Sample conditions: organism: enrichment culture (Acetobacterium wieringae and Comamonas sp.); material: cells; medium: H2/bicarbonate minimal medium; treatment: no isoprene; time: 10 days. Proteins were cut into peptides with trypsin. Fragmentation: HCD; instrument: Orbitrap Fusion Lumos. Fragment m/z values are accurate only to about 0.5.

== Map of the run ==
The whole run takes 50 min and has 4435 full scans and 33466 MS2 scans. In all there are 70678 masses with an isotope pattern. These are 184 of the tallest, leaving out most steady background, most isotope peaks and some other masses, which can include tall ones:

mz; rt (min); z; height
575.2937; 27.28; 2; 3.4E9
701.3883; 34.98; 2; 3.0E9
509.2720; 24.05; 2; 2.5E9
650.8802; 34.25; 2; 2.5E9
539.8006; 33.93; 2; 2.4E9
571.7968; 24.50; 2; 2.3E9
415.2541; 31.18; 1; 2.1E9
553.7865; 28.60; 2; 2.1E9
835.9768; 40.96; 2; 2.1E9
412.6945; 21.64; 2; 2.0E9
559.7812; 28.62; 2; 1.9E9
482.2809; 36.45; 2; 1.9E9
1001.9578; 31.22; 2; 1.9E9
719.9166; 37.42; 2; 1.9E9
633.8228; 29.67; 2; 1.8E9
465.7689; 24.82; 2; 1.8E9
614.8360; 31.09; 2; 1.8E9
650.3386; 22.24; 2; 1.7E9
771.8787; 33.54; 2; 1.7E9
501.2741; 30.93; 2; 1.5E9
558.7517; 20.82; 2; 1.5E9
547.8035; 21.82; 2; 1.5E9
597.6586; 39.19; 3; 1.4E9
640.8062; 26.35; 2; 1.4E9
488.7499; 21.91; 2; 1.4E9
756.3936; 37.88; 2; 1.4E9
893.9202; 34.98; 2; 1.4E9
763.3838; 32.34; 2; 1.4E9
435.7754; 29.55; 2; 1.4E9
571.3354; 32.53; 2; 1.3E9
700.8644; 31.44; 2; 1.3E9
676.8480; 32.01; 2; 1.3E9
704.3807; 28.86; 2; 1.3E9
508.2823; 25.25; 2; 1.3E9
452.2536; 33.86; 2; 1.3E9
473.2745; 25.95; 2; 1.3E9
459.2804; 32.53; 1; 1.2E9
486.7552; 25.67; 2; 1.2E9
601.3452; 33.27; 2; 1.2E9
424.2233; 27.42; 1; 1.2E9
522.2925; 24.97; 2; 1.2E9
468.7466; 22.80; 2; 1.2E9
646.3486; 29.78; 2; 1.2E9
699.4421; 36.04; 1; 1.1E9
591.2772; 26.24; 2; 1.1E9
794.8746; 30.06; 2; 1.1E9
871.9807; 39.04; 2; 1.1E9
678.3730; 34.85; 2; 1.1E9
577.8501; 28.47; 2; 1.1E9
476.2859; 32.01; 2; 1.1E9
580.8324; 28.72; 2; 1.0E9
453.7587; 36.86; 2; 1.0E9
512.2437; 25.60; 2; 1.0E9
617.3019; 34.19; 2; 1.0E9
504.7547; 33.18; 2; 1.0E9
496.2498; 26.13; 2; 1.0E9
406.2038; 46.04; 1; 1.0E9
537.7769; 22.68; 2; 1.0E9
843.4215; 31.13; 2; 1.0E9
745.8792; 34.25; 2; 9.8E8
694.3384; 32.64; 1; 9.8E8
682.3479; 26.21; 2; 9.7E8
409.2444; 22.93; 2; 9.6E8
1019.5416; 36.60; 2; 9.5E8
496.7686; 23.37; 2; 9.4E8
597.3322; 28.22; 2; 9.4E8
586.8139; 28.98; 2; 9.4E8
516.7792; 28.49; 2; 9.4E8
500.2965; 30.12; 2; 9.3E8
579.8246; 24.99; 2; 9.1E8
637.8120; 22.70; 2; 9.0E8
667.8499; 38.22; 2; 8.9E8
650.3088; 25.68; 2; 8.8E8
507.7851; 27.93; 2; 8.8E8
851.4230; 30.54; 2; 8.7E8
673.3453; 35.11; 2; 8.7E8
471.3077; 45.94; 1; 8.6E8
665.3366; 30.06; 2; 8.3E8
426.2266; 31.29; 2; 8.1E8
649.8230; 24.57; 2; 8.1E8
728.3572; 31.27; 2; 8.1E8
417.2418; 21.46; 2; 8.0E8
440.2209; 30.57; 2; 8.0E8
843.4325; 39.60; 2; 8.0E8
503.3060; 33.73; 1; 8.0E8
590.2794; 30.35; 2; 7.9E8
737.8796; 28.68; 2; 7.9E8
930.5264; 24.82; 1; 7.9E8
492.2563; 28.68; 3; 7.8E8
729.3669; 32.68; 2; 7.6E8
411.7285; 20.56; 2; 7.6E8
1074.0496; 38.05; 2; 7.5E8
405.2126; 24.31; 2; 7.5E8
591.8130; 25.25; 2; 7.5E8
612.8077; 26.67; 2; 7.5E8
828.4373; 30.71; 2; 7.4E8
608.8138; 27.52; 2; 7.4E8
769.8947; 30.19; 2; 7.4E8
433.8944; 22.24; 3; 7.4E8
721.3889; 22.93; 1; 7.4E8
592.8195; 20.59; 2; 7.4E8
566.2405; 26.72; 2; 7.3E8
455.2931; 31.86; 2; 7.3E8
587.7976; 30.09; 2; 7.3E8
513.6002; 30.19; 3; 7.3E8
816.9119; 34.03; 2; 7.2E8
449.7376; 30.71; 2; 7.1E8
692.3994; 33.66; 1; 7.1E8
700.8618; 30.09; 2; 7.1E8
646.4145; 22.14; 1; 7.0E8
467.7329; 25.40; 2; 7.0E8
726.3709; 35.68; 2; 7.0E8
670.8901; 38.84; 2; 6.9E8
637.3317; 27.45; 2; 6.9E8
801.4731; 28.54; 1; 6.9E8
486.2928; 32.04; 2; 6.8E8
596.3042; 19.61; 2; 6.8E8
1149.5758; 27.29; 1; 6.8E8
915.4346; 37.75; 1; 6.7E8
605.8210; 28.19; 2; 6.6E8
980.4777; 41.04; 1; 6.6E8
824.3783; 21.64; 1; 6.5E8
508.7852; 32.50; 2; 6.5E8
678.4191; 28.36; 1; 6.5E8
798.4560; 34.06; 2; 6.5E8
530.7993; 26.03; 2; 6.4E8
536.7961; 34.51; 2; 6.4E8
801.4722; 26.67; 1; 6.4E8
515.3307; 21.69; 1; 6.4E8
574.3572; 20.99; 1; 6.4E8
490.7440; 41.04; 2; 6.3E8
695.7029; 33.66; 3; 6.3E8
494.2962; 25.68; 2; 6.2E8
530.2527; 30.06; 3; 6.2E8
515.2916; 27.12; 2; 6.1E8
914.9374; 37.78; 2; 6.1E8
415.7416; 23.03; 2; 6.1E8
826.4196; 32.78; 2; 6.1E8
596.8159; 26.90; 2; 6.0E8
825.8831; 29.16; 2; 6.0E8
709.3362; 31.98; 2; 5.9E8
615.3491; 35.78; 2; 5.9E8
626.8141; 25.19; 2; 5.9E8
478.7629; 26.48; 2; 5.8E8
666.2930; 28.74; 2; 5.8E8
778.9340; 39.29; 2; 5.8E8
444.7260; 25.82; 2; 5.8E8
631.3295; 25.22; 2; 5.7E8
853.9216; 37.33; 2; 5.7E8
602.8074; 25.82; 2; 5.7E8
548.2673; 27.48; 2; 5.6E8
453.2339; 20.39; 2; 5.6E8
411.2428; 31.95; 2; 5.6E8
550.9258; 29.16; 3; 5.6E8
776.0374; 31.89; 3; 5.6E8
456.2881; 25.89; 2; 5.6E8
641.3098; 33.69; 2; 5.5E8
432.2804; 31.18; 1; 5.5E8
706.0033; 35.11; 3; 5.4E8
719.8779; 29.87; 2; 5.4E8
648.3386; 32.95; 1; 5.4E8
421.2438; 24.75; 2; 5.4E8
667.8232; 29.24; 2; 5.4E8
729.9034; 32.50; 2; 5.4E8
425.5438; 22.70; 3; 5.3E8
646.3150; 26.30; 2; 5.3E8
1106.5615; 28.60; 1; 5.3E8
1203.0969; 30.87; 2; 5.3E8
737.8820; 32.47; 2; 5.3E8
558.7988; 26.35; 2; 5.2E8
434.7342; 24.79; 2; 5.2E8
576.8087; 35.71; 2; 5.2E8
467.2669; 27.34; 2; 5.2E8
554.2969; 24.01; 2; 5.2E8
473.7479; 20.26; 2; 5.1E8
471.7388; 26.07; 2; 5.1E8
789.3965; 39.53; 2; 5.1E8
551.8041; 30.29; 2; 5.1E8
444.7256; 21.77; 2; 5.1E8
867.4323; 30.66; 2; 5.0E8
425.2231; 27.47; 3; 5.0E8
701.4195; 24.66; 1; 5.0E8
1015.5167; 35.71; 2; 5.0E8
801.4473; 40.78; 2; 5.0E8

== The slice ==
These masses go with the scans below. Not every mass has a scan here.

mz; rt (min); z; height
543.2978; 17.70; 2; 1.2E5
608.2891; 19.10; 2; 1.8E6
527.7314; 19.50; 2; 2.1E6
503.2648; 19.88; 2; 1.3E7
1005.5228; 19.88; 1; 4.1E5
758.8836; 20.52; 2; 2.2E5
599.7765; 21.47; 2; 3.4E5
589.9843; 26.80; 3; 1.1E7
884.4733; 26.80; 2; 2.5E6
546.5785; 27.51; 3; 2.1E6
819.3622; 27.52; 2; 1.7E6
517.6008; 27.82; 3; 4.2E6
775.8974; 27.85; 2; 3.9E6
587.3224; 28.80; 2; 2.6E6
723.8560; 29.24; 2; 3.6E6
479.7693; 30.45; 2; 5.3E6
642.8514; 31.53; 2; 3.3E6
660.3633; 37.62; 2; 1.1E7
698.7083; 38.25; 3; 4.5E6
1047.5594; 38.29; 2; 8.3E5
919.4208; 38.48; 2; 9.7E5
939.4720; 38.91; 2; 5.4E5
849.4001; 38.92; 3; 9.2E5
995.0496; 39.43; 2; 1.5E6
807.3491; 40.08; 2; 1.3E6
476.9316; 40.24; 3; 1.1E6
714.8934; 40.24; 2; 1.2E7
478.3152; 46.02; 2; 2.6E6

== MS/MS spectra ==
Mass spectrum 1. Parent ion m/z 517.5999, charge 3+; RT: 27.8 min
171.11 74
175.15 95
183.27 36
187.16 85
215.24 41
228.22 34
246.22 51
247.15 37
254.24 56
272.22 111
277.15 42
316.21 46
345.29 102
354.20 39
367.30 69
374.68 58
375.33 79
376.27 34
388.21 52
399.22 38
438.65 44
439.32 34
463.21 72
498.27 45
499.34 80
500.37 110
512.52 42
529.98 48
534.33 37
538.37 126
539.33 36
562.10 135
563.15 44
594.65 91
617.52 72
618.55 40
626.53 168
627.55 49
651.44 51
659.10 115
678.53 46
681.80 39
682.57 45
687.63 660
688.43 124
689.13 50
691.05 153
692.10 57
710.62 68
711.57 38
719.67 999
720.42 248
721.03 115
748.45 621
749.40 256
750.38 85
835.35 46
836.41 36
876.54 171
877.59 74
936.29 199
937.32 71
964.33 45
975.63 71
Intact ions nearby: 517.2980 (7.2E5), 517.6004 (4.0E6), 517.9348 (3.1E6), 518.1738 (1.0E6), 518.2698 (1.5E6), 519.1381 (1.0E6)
Peak assignments: y12++ at 719.67, y6 at 748.45, y6 M+1 at 749.40, y7 at 876.54, y10++ at 626.53, y11++ at 691.05, y9++ at 562.10, y4 at 538.37, a3 at 272.22, y1 at 175.15, y7 M+1 at 877.59, b2 at 171.11, y8 at 975.63, y5 at 651.44, y4 M+1 at 539.33
Top candidate: LGEEM[Oxidation]VKPIYAER
P(correct): 99%

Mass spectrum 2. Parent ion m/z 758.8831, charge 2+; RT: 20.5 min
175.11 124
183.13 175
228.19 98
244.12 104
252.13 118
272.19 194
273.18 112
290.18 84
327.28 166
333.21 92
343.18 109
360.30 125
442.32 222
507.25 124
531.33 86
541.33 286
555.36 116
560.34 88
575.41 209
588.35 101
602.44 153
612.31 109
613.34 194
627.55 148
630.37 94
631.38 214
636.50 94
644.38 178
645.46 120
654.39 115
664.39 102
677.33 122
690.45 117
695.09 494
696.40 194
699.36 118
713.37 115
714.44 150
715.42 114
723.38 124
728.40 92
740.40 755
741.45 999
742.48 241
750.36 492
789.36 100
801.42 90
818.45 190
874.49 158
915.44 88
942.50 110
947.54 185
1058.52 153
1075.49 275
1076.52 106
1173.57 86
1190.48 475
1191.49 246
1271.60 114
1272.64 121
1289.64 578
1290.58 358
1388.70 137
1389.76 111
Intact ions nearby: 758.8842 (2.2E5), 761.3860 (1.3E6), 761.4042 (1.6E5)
Peak assignments: y11 at 1289.64, y12++ at 695.09, y10 at 1190.48, y11 M+1 at 1290.58, y9 at 1075.49, y10 M+1 at 1191.49, b4 at 442.32, y5 at 575.41, y7 at 818.45, y8 at 947.54, b3 at 327.28, y9-NH3 at 1058.52, y12 at 1388.70, y11-NH3 at 1272.64, b6 at 699.36, y6 at 690.45, b11 at 1271.60, y12 M+1 at 1389.76, b8 at 942.50, y9 M+1 at 1076.52, b2 at 228.19, b11++ or y11-H2O++ at 636.50, y3 at 333.21, y7-NH3 at 801.42, y10-NH3 at 1173.57
Top candidate: KVVDQEQDNQSVK
P(correct): 99%

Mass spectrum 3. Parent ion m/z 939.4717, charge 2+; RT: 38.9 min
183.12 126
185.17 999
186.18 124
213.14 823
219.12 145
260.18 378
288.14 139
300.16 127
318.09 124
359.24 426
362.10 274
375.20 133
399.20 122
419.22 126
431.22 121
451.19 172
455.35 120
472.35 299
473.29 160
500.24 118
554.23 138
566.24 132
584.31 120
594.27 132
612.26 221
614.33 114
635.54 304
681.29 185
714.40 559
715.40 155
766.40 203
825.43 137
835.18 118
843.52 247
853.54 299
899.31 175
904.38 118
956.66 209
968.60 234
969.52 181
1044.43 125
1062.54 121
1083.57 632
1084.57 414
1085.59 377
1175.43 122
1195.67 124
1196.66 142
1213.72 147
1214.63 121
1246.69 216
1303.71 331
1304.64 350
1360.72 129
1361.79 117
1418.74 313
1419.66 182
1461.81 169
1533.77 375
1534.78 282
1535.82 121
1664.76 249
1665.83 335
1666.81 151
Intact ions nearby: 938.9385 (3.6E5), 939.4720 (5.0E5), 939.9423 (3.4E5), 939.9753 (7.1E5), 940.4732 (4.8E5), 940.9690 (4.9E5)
Peak assignments: y6 at 714.40, y2 or a3 at 260.18, y9 at 1085.59, y7 at 843.52, y8 at 956.66, y12 at 1461.81, y6 M+1 at 715.40, y10 at 1213.72, y10-NH3 at 1196.66, b3 at 288.14, y7-H2O at 825.43, y11 at 1360.72, b2-H2O at 183.12, y10-H2O at 1195.67, b4-H2O at 399.20, y10 M+1 at 1214.63, b5-H2O at 500.24, b8-H2O at 904.38, y11 M+1 at 1361.79
Top candidate: SLSETFQEIEPEDLIK
P(correct): 98%

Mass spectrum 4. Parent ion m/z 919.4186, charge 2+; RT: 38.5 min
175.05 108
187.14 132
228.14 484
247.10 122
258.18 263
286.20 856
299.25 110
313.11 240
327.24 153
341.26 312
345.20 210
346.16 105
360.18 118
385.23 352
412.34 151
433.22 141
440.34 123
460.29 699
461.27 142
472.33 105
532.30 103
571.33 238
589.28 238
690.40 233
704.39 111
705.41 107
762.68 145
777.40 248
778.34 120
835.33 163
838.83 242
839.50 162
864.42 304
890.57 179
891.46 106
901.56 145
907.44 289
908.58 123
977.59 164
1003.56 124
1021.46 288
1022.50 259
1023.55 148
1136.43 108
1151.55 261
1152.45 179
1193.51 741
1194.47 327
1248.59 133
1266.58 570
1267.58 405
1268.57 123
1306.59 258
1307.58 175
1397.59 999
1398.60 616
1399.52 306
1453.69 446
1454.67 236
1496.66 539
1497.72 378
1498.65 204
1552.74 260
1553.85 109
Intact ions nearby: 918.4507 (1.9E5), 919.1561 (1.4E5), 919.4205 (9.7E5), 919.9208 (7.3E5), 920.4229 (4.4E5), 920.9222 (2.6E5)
Peak assignments: b2 at 286.20, y11 at 1193.51, y4 at 460.29, y13 at 1453.69, b3 at 385.23, y11 M+1 at 1194.47, y9 at 1021.46, a2 at 258.18, y14 at 1552.74, y12 at 1306.59, y5-H2O at 571.33, y5 at 589.28, y13 M+1 at 1454.67, y3-H2O at 345.20, y12 M+1 at 1307.58, y7 at 835.33, y4 M+1 at 461.27, b9 at 1003.56, y6 at 704.39, y14 M+1 at 1553.85, y10 at 1136.43, b4 at 532.30
Top candidate: VWVFLGDGEMDEPESK
P(correct): 99%

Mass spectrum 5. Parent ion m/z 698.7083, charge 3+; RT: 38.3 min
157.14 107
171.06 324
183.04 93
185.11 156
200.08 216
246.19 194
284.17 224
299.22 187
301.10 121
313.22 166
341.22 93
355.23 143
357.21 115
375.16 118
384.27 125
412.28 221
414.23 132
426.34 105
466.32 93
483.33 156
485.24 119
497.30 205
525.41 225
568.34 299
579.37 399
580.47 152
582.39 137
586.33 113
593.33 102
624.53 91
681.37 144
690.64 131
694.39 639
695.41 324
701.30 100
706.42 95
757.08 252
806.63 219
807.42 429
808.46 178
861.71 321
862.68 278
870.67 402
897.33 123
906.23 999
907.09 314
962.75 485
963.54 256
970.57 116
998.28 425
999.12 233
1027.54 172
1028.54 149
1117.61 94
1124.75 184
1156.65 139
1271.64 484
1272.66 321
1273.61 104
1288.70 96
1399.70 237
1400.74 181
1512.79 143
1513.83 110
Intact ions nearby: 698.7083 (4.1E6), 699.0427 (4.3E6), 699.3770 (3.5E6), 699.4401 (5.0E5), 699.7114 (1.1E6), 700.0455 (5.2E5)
Peak assignments: y16++ at 906.23, y6 at 694.39, y17++ at 962.75, y11 at 1271.64, y7 at 807.42, y18++ at 998.28, y15++ at 870.67, y5 at 579.37, b2 at 171.06, y11 M+1 at 1272.66, y13++ at 757.08, y12 at 1399.70, b10-H2O++ at 525.41, b3 at 284.17, b8++ at 412.28, y14++ at 806.63, y2 at 246.19, b11 at 1124.75, y7 M+1 at 808.46, y9 at 1027.54, b5 at 483.33, y5 M+1 at 580.47, y13 at 1512.79, b4 at 355.23, y10 at 1156.65, b6 at 582.39, y3 at 375.16, y8 at 970.57, y3-H2O at 357.21, y13 M+1 at 1513.83, b13++ at 701.30, b5-NH3 at 466.32
Top candidate: VAIAQVLKDEGYIDGFEVK
P(correct): 99%

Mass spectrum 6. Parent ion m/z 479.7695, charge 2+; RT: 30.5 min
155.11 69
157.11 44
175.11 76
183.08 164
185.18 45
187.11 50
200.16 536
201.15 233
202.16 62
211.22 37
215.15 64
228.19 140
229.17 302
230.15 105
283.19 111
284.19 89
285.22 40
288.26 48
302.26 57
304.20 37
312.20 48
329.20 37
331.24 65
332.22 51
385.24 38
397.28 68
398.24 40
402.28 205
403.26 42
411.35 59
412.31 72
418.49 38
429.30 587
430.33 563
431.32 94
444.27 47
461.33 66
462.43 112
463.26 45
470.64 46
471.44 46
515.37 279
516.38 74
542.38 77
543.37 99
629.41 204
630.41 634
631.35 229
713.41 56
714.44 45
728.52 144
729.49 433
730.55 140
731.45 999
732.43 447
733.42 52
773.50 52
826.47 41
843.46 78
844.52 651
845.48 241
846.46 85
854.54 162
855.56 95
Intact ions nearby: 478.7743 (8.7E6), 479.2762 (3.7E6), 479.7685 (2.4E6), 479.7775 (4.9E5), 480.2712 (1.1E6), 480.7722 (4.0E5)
Peak assignments: y7 at 731.45, y8 at 844.52, y6 at 630.41, a2 at 200.16, y7 M+1 at 732.43, y5 at 515.37, y8 M+1 at 845.48, y6 M+1 at 631.35, y4 at 402.28, b2 at 228.19, y1 at 175.11, y5 M+1 at 516.38, y3 at 331.24, y7-H2O at 713.41, b3-NH3 at 312.20, b4 at 444.27, y1-H2O at 157.11, y4 M+1 at 403.26, y8-H2O at 826.47, y4-NH3 at 385.24, b3 at 329.20, b2-NH3 at 211.22
Top candidate: NLTDIAGVR
P(correct): 95%

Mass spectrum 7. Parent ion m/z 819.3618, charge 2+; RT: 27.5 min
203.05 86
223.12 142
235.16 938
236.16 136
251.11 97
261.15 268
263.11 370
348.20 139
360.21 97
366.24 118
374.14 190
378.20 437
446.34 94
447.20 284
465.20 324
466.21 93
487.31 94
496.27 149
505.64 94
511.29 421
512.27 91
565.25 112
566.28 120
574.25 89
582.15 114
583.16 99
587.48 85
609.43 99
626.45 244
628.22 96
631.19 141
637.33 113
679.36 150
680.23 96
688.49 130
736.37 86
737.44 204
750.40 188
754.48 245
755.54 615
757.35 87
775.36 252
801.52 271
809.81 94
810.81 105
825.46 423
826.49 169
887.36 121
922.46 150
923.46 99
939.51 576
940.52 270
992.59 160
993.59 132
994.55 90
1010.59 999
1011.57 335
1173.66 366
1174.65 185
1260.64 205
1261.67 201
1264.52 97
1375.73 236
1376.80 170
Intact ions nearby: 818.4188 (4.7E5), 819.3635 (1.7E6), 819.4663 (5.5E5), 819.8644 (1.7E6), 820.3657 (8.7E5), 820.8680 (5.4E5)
Peak assignments: y9 at 1010.59, a2 at 235.16, y8 at 939.51, b3 at 378.20, y7 at 825.46, y4 at 511.29, b2 at 263.11, y10 at 1173.66, y9 M+1 at 1011.57, b4 at 465.20, b4-H2O at 447.20, y8 M+1 at 940.52, y2 at 261.15, y6 at 754.48, y5 at 626.45, y12 at 1375.73, y11 at 1260.64, y6-NH3 at 737.44, y11 M+1 at 1261.67, y3 at 374.14, y10 M+1 at 1174.65, y12 M+1 at 1376.80, y7 M+1 at 826.49, y8-NH3 at 922.46, y12++ at 688.49, y8-NH3 M+1 at 923.46, b11 at 1264.52, b3-H2O at 360.21, b5 at 628.22, b4 M+1 at 466.21, y4 M+1 at 512.27, y6-H2O at 736.37, y10++ at 587.48
Top candidate: DFDSYANAQDHINK
P(correct): 99%

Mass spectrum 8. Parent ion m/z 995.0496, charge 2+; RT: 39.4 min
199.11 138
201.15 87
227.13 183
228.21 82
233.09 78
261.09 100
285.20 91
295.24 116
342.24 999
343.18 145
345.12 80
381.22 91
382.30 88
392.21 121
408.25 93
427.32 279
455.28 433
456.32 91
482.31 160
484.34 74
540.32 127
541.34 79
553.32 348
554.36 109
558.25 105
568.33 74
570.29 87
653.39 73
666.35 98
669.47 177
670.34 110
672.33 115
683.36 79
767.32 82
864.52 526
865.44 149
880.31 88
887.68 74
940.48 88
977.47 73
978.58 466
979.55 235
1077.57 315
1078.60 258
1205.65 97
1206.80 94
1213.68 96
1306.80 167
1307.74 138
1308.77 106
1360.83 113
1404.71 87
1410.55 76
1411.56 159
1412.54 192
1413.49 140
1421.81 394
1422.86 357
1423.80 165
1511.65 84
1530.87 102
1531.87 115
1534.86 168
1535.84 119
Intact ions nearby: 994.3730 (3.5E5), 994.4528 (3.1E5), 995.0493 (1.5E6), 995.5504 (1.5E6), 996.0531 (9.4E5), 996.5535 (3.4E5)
Peak assignments: b3 at 342.24, y8 at 864.52, y9 at 978.58, b4 at 455.28, y13 at 1421.81, y13 M+1 at 1422.86, y5 at 553.32, y10 at 1077.57, a4 at 427.32, y10 M+1 at 1078.60, y9 M+1 at 979.55, b2 at 227.13, y14 at 1534.86, y12 at 1306.80, y4 at 482.31, y8 M+1 at 865.44, y12 M+1 at 1307.74, a2 at 199.11, a5 at 540.32, y14 M+1 at 1535.84, y5 M+1 at 554.36, y6 at 666.35, y11 at 1205.65, y3 at 381.22, b4 M+1 at 456.32, y13-NH3 at 1404.71, y2-NH3 at 201.15, y7 at 767.32, b6 at 683.36, b5 at 568.33
Top candidate: LLDLIDTQVNPTIATYAK
P(correct): 99%

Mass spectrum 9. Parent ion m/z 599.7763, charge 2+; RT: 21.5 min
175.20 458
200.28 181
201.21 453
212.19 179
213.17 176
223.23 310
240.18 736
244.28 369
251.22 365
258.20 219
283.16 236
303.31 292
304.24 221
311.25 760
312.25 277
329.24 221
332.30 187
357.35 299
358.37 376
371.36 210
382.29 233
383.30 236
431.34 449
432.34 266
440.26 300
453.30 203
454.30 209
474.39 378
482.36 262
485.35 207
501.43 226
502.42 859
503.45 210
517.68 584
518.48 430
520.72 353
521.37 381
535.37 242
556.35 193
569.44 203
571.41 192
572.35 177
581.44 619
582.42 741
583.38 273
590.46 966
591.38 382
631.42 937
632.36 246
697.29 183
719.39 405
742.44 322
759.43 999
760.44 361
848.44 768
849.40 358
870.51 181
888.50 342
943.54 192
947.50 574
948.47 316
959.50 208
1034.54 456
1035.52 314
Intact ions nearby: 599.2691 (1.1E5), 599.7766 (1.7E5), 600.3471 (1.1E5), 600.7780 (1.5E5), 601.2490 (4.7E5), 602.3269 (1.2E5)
Peak assignments: y6 at 759.43, y5 at 631.42, y4 at 502.42, b3 at 311.25, b2 at 240.18, y1 at 175.20, y3 at 431.34, y6 M+1 at 760.44, y7 at 888.50, b4 at 440.26, y2 at 303.31, y5 M+1 at 632.36, a3 at 283.16, y4 M+1 at 503.45, y8 at 959.50, y4-NH3 at 485.35, b6 at 697.29, y7-H2O at 870.51, a2 at 212.19
Top candidate: [Gln->pyro-Glu]-QQAEQEAQQR
P(correct): 99%

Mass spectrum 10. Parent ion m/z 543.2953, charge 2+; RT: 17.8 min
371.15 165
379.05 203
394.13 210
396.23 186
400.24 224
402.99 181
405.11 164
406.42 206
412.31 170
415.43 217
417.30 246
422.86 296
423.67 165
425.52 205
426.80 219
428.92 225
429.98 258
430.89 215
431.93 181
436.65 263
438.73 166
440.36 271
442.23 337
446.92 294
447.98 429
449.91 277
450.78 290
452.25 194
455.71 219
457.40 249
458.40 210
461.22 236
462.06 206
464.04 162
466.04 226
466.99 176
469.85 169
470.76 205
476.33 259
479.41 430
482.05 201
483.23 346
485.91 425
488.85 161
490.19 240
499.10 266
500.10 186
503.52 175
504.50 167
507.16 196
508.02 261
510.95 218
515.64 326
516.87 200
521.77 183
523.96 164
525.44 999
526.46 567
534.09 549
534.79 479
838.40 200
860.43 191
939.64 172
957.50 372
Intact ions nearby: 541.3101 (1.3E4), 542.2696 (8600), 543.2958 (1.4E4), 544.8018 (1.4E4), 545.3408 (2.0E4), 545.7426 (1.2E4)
Peak assignments: precursor-H2O++ at 534.09, y8++ at 479.41, y8 at 957.50, b4 at 483.23, b7 at 838.40, y7 at 860.43
Top candidate: KPEKPEETK
P(correct): 90%

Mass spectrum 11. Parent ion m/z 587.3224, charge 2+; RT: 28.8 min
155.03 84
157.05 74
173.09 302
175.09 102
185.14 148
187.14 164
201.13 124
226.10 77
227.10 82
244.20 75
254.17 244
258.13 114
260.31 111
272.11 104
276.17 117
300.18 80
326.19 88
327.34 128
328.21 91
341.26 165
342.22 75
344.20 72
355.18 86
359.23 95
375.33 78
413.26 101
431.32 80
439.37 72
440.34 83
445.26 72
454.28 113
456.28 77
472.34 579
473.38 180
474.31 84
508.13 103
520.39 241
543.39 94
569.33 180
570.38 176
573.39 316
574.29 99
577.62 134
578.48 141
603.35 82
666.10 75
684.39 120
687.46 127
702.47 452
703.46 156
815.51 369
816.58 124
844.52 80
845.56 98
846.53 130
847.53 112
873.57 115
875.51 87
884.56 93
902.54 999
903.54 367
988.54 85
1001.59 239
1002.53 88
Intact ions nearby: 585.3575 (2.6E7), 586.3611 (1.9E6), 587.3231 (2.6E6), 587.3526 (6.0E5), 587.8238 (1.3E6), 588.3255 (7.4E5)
Peak assignments: y8 at 902.54, y4 or b5 at 472.34, y6 at 702.47, y7 at 815.51, y8 M+1 at 903.54, y5 at 573.39, b2 at 173.09, b3-H2O at 254.17, y9 at 1001.59, b4-H2O at 341.26, y6 M+1 at 703.46, precursor-H2O++ at 578.48, y7 M+1 at 816.58, b7-H2O or y6-H2O at 684.39, y2 at 276.17, b5-H2O or y4-H2O at 454.28, b3 at 272.11, y5 M+1 at 574.29, b4 at 359.23, y8-H2O at 884.56, y9 M+1 at 1002.53, y3 at 375.33, a3 at 244.20
Top candidate: ATVSIETPVEK
P(correct): 99%

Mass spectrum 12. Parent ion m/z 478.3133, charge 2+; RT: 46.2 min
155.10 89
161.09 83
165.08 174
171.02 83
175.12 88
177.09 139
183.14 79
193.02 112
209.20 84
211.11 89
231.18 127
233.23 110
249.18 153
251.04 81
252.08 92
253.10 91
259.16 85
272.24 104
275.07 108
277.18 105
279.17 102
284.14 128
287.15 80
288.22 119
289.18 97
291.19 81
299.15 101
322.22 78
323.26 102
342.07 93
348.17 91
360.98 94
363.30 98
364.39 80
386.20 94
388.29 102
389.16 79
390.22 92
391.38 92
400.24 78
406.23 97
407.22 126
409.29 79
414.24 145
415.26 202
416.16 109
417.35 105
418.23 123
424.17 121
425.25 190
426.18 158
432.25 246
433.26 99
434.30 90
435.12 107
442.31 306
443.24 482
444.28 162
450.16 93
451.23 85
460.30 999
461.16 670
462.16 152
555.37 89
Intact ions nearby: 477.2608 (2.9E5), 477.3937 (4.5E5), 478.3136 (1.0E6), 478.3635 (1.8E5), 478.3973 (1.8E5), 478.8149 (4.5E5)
Peak assignments: nothing assigned
Top candidate: unknown

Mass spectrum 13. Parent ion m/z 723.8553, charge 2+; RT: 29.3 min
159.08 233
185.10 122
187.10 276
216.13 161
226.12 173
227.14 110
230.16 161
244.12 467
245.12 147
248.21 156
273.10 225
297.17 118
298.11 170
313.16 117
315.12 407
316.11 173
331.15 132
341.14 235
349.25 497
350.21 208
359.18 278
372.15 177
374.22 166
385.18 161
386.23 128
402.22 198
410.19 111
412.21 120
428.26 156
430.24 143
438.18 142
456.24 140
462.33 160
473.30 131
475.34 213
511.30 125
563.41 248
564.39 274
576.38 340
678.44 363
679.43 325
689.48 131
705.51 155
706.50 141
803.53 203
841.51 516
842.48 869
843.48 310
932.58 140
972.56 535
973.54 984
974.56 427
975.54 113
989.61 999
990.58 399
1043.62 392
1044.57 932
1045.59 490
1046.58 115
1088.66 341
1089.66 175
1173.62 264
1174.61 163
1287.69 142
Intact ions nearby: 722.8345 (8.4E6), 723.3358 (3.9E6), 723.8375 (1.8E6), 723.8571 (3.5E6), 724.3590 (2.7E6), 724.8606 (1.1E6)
Peak assignments: y9 at 989.61, b10 at 972.56, y9 M+1 at 990.58, y10 at 1088.66, y5 at 576.38, b4 at 359.18, b4-H2O at 341.14, y4 at 475.34, y7 at 803.53, y7++ at 402.22, y10 M+1 at 1089.66, y3 at 374.22, b3 at 230.16, a5 at 430.24, y8 at 932.58, a4 at 331.15, y6 at 689.48
Top candidate: GDGEVGENITTNLK
P(correct): 99%

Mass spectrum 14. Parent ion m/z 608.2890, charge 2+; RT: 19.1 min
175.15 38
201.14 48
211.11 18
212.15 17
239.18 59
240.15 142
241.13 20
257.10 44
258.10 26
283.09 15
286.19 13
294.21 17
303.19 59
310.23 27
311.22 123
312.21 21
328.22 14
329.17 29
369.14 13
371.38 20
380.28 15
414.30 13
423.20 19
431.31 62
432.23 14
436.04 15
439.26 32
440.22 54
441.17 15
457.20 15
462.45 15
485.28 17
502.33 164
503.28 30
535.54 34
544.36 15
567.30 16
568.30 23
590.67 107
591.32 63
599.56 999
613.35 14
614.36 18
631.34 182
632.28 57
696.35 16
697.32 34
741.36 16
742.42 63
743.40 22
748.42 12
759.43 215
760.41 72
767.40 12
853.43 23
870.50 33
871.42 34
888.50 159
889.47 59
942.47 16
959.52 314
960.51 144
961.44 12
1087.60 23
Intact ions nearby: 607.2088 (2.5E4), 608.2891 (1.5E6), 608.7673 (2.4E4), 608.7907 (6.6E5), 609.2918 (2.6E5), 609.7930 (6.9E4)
Relative to scan 9, the neutral mass is about 17.03 Da heavier. Recurring here: that scan's y1, y2, y3, y4, y5, y6, y7 and y8. Shifted by that mass: that scan's b2 to 257.10.
Peak assignments: precursor-H2O++ at 599.56, y8 at 959.52, y6 at 759.43, y5 at 631.34, y4 at 502.33, y7 at 888.50, y8 M+1 at 960.51, b2-NH3 at 240.15, b3-NH3 at 311.22, y6 M+1 at 760.41, y6-NH3 at 742.42, y3 at 431.31, b2-H2O at 239.18, y2 at 303.19, y7 M+1 at 889.47, y5 M+1 at 632.28, b4-NH3 at 440.22, b2 at 257.10, y1 at 175.15, y7-NH3 at 871.42, b6-NH3 at 697.32, y7-H2O at 870.50, b4-H2O at 439.26, y4 M+1 at 503.28, b3-H2O at 310.23, b5-NH3 at 568.30, y9 at 1087.60, y6-NH3 M+1 at 743.40, b4-NH3 M+1 at 441.17, y3 M+1 at 432.23
Top candidate: QQAEQEAQQR
P(correct): 99%

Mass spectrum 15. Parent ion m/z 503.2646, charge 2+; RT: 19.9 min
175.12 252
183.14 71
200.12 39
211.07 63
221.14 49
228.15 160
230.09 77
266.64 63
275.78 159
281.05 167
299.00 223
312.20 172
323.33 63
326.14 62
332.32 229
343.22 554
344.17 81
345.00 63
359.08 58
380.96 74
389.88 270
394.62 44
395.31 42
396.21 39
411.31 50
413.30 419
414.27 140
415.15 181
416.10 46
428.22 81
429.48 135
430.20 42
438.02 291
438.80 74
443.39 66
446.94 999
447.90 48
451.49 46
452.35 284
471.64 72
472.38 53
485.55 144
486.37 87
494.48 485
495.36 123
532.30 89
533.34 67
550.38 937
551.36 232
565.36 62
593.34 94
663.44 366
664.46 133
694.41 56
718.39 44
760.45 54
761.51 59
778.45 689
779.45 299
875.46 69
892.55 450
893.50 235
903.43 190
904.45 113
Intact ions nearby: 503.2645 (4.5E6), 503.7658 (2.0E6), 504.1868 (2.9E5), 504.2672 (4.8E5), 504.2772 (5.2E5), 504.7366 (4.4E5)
Peak assignments: y7++ at 446.94, y4 at 550.38, y6 at 778.45, b3 at 343.22, precursor-H2O++ at 494.48, y7 at 892.55, y3 at 413.30, y5 at 663.44, y6 M+1 at 779.45, y6++ at 389.88, y1 at 175.12, y7 M+1 at 893.50, y4 M+1 at 551.36, y5++ at 332.32, y2 at 312.20, b2 at 228.15, y4++ at 275.78, y3 M+1 at 414.27, y5 M+1 at 664.46, b5 at 593.34, y4-H2O at 532.30, y7-NH3 at 875.46, b2-NH3 at 211.07, b3-NH3 at 326.14, a5 at 565.36, y6-NH3 at 761.51, b6 at 694.41, y6-H2O at 760.45, y3-H2O at 395.31, a2 at 200.12
Top candidate: INDIHTHR
P(correct): 99%

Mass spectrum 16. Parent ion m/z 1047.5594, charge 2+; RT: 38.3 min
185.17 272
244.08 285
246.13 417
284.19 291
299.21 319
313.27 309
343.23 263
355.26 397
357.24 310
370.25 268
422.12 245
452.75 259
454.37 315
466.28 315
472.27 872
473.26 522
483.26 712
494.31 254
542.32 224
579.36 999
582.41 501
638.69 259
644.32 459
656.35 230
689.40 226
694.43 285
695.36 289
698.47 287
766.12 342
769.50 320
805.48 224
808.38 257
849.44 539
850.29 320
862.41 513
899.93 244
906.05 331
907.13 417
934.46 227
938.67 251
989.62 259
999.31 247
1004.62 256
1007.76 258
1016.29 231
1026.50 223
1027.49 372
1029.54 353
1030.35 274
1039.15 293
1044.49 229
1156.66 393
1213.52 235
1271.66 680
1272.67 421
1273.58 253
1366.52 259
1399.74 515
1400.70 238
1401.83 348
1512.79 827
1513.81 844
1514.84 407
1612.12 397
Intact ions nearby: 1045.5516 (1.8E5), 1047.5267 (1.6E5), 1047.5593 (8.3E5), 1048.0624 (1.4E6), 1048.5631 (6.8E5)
The same neutral mass as scan 5, at another charge and at about the same time. The peaks in common include that scan's y5, y6, y9, y10, y11, y12, y13 and y16++.
Peak assignments: y5 at 579.36, y13 M+1 at 1513.81, y13 at 1512.79, b5 at 483.26, y11 at 1271.66, y12 at 1399.74, b6 at 582.41, y11 M+1 at 1272.67, y2 at 246.13, b4 at 355.26, y10 at 1156.66, y9 at 1027.49, y16++ at 906.05, b5-NH3 at 466.28, b3 at 284.19, b7 at 695.36, y6 at 694.43, b9 at 938.67, y12 M+1 at 1400.70, b8-H2O at 805.48
Top candidate: VAIAQVLKDEGYIDGFEVK
P(correct): 99%

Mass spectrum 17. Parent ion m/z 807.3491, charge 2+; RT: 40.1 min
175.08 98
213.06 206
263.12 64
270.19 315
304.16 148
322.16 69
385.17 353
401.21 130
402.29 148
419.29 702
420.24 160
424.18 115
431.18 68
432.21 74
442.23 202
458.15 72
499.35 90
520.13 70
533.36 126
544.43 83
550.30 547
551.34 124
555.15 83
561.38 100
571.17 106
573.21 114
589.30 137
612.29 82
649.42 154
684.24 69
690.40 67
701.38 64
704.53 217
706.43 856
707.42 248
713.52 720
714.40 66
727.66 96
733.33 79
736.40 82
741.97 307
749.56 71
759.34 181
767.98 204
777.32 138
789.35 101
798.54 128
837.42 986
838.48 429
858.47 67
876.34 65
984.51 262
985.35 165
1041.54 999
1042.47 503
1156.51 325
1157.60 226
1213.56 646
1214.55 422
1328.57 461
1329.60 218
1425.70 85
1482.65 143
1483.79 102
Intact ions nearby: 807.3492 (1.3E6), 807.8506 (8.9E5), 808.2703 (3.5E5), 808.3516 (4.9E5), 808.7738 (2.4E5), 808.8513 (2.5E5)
Peak assignments: y9 at 1041.54, y7 at 837.42, y6 at 706.43, y13++ at 713.52, y3 at 419.29, y11 at 1213.56, y4 at 550.30, y9 M+1 at 1042.47, y12 at 1328.57, y7 M+1 at 838.48, y11 M+1 at 1214.55, y10 at 1156.51, y14++ at 741.97, y8 at 984.51, y6 M+1 at 707.42, y10 M+1 at 1157.60, y12 M+1 at 1329.60, y13-H2O++ at 704.53, b8-H2O at 759.34, y8 M+1 at 985.35, y3 M+1 at 420.24, y5 at 649.42, y2-H2O at 304.16, y3-NH3 at 402.29, y14 at 1482.65, b8 at 777.32, b4 at 401.21, precursor-H2O++ at 798.54, y4-NH3 at 533.36, y4 M+1 at 551.34, b6 at 573.21, y14 M+1 at 1483.79, y1 at 175.08, y13 at 1425.70, b6-H2O at 555.15, b7-H2O at 612.29, b5 at 458.15, y2 at 322.16
Top candidate: MGPDGDGFMGVMPFR
P(correct): 99%

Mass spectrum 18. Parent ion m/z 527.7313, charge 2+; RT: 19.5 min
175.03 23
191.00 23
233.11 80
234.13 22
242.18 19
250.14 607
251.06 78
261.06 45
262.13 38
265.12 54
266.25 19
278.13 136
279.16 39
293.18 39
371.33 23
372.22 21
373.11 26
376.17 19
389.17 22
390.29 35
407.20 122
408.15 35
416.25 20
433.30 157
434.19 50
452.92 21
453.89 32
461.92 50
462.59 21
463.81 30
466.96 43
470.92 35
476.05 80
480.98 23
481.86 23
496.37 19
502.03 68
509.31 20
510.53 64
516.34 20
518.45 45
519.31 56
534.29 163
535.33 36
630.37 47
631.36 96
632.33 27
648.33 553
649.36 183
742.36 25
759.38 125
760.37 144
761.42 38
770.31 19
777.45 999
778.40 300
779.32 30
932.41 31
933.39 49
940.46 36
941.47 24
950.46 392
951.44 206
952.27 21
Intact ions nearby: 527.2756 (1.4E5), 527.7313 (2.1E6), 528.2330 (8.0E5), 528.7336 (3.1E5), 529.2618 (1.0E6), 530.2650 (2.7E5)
Peak assignments: y7 at 777.45, a2 at 250.14, y6 at 648.33, y7 M+1 at 778.40, y6 M+1 at 649.36, y5 at 534.29, y4 at 433.30, y7-NH3 at 760.37, b2 at 278.13, y7-H2O at 759.38, b3 at 407.20, y6-NH3 at 631.36, y4 M+1 at 434.19, y6-H2O at 630.37, b2-NH3 at 261.06, y7-NH3 M+1 at 761.42, y8 at 940.46, y5 M+1 at 535.33, b3-NH3 at 390.29, b3 M+1 at 408.15, y6-NH3 M+1 at 632.33, y8 M+1 at 941.47, y1 at 175.03, y5-H2O at 516.34, y4-NH3 at 416.25, y3 at 376.17
Top candidate: NYENTGNSR
P(correct): 99%

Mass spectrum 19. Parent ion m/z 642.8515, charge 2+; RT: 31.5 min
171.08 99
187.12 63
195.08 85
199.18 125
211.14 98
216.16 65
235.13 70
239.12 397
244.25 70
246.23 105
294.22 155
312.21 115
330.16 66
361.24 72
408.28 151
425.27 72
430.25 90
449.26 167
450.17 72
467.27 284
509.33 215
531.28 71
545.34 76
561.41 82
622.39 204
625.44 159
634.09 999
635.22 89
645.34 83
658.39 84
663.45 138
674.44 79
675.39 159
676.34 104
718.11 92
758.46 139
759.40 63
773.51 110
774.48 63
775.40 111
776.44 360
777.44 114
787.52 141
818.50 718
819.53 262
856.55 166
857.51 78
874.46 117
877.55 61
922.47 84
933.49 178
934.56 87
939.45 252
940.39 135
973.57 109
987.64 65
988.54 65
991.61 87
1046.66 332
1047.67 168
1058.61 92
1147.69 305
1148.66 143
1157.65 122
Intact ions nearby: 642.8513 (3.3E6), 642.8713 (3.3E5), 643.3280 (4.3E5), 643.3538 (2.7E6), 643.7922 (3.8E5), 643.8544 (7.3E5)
Peak assignments: precursor-H2O++ at 634.09, y7 at 818.50, b2 at 239.12, b7 at 776.44, y9 at 1046.66, y10 at 1147.69, b4 at 467.27, y7 M+1 at 819.53, y4 at 509.33, y5 at 622.39, y8 at 933.49, y9 M+1 at 1047.67, b4-H2O at 449.26, y2 at 294.22, y3 at 408.28, y10 M+1 at 1148.66, b7-H2O at 758.46, b6 at 663.45, b7 M+1 at 777.44, b9-H2O at 973.57, a2 at 211.14, b9 at 991.61, y8 M+1 at 934.56, b6-H2O at 645.34, y6++ at 361.24, b7-H2O M+1 at 759.40, b8 at 877.55
Top candidate: HTIDPVLTNFK
P(correct): 99%

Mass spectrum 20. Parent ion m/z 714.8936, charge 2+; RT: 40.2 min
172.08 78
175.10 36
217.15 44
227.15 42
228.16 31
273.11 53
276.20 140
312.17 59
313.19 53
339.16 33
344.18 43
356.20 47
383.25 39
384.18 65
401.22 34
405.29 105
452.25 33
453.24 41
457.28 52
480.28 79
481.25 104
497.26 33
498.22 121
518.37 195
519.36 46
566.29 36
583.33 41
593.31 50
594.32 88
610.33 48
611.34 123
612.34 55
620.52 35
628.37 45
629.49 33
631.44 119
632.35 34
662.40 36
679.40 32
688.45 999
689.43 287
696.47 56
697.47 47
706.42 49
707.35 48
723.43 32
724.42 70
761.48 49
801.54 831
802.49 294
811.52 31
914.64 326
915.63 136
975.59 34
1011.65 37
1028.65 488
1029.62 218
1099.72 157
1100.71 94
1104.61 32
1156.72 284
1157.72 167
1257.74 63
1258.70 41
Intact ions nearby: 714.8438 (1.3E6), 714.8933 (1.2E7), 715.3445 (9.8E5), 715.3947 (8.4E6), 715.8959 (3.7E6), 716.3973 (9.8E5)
Peak assignments: y6 at 688.45, y7 at 801.54, y9 at 1028.65, y8 at 914.64, y7 M+1 at 802.49, y6 M+1 at 689.43, y11 at 1156.72, y9 M+1 at 1029.62, y4 at 518.37, y11 M+1 at 1157.72, y10 at 1099.72, y2 at 276.20, y8 M+1 at 915.63, b7-NH3 at 611.34, b6-NH3 at 498.22, y5 at 631.44, y3 at 405.29, y10 M+1 at 1100.71, b2 at 172.08, b8-NH3 at 724.42, b5-NH3 at 384.18, y12 at 1257.74, b4-H2O at 312.17, b7-NH3 M+1 at 612.34, b3 at 273.11, b7-H2O at 610.33, y4 M+1 at 519.36, b7 at 628.37, y12 M+1 at 1258.70, b5-H2O at 383.25, y9-NH3 at 1011.65, y1 at 175.10, b5 at 401.22, y5 M+1 at 632.35, b6-H2O at 497.26, b8-H2O at 723.43
Top candidate: GNTGANLLGLLETR
P(correct): 99%

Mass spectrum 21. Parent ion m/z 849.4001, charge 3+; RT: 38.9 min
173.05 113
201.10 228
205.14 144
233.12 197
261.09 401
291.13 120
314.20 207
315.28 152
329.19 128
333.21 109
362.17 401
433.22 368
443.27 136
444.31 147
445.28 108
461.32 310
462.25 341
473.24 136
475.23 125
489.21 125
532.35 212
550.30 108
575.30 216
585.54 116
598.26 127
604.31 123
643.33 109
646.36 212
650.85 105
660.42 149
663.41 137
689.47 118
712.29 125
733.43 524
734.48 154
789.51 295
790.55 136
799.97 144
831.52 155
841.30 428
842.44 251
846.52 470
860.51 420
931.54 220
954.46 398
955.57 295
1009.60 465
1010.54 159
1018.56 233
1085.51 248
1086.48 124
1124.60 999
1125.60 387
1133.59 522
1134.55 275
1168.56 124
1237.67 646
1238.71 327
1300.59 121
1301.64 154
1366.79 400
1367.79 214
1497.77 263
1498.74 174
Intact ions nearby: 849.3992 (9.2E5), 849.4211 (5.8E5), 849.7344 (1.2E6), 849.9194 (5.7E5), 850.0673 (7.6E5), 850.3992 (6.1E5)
Peak assignments: y12 at 1133.59, b7 at 841.30, y9 at 860.51, y4 at 362.17, b8 at 954.46, y5 at 433.22, y8 at 789.51, b8 M+1 at 955.57, y12 M+1 at 1134.55, b9 at 1085.51, y11 at 1018.56, y10 at 931.54, y6 at 532.35, b2 at 233.12, y7 at 660.42, a2 at 205.14, y8 M+1 at 790.55, b5 at 598.26, b6 at 712.29, b10-H2O at 1168.56, b9 M+1 at 1086.48, b11 at 1300.59, y3 at 291.13, y7-NH3 at 643.33, b11++ at 650.85
Top candidate: MTDHINEIMTNIDSAAEQVAAGSK
P(correct): 99%

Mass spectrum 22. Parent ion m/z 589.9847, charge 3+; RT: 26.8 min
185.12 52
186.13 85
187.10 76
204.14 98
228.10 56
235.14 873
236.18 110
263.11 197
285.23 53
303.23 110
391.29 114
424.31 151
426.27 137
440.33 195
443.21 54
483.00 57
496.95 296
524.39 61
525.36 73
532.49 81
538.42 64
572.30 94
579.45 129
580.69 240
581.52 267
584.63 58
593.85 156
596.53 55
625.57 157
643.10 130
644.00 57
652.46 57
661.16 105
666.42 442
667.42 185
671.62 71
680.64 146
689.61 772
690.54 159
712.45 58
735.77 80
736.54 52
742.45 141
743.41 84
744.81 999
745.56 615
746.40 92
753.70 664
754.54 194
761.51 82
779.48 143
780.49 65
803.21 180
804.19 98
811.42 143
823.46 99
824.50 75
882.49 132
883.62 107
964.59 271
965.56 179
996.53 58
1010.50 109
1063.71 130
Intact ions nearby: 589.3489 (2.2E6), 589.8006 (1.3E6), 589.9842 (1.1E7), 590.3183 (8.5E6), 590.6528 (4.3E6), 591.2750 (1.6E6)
Peak assignments: a2 at 235.14, y14++ at 689.61, y15++ at 753.70, y6 at 666.42, y9 at 964.59, b2 at 263.11, y4 at 440.33, y6 M+1 at 667.42, y16++ at 803.21, y9 M+1 at 965.56, y12++ at 625.57, y7 at 779.48, b16++ at 811.42, y10 at 1063.71, b3 at 391.29, y3 at 303.23, y13++ at 661.16, y2 at 204.14, y2-H2O at 186.13, y7-H2O at 761.51, y10++ at 532.49, y7 M+1 at 780.49, y9++ at 483.00
Top candidate: YVQGAGEVGKLPEHVGK
P(correct): 99%

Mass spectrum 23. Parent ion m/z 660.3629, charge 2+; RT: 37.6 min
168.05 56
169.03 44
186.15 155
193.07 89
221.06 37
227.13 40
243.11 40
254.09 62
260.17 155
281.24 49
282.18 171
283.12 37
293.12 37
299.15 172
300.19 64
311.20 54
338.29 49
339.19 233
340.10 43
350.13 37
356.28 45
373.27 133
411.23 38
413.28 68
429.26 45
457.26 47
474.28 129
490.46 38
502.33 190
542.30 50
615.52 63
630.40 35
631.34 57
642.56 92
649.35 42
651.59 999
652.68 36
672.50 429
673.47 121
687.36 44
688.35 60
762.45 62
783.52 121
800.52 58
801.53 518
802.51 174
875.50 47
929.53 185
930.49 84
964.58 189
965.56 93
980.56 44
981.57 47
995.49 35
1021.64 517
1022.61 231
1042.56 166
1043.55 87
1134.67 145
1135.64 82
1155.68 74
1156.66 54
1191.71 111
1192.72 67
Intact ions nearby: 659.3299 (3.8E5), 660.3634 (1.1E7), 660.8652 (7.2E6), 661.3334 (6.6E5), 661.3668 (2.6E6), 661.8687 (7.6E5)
Peak assignments: precursor-H2O++ at 651.59, y7 at 801.53, y9 at 1021.64, y6 at 672.50, b4-NH3 at 339.19, y9 M+1 at 1022.61, y4 at 502.33, y8 at 964.58, b9-H2O at 929.53, y7 M+1 at 802.51, b3 at 299.15, b3-NH3 at 282.18, b10-H2O at 1042.56, b2 at 186.15, y2 at 260.17, y10 at 1134.67, y3 at 373.27, y6 M+1 at 673.47, y7-H2O at 783.52, y11 at 1191.71, y8 M+1 at 965.56, y10 M+1 at 1135.64, b11-H2O at 1155.68, y11 M+1 at 1192.72, y5 at 615.52, b7-NH3 at 688.35, b8-H2O at 800.52, b6-NH3 at 631.34, b2-H2O at 168.05, b4-H2O at 338.29, b3-H2O at 281.24, b7-H2O at 687.36, y2-NH3 at 243.11, b6-H2O at 630.40
Top candidate: QGLGYEGLELLK
P(correct): 99%

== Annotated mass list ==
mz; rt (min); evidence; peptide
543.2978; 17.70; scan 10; KPEKPEETK
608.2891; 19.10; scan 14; QQAEQEAQQR
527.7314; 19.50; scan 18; NYENTGNSR
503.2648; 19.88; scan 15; INDIHTHR
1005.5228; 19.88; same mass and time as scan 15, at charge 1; INDIHTHR
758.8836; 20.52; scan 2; KVVDQEQDNQSVK
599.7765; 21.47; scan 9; [Gln->pyro-Glu]-QQAEQEAQQR
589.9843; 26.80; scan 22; YVQGAGEVGKLPEHVGK
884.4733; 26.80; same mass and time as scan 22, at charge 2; YVQGAGEVGKLPEHVGK
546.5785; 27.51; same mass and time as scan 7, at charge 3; DFDSYANAQDHINK
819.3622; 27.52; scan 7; DFDSYANAQDHINK
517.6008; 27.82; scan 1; LGEEM[Oxidation]VKPIYAER
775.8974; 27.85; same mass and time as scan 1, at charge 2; LGEEM[Oxidation]VKPIYAER
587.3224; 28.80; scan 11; ATVSIETPVEK
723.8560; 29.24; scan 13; GDGEVGENITTNLK
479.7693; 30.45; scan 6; NLTDIAGVR
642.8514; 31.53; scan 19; HTIDPVLTNFK
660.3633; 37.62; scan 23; QGLGYEGLELLK
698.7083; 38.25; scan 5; VAIAQVLKDEGYIDGFEVK
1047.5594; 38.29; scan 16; VAIAQVLKDEGYIDGFEVK
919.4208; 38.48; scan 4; VWVFLGDGEMDEPESK
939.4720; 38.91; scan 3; SLSETFQEIEPEDLIK
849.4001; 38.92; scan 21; MTDHINEIMTNIDSAAEQVAAGSK
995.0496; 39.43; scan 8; LLDLIDTQVNPTIATYAK
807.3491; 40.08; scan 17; MGPDGDGFMGVMPFR
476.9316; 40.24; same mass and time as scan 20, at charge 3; GNTGANLLGLLETR
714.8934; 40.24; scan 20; GNTGANLLGLLETR
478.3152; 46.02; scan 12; no label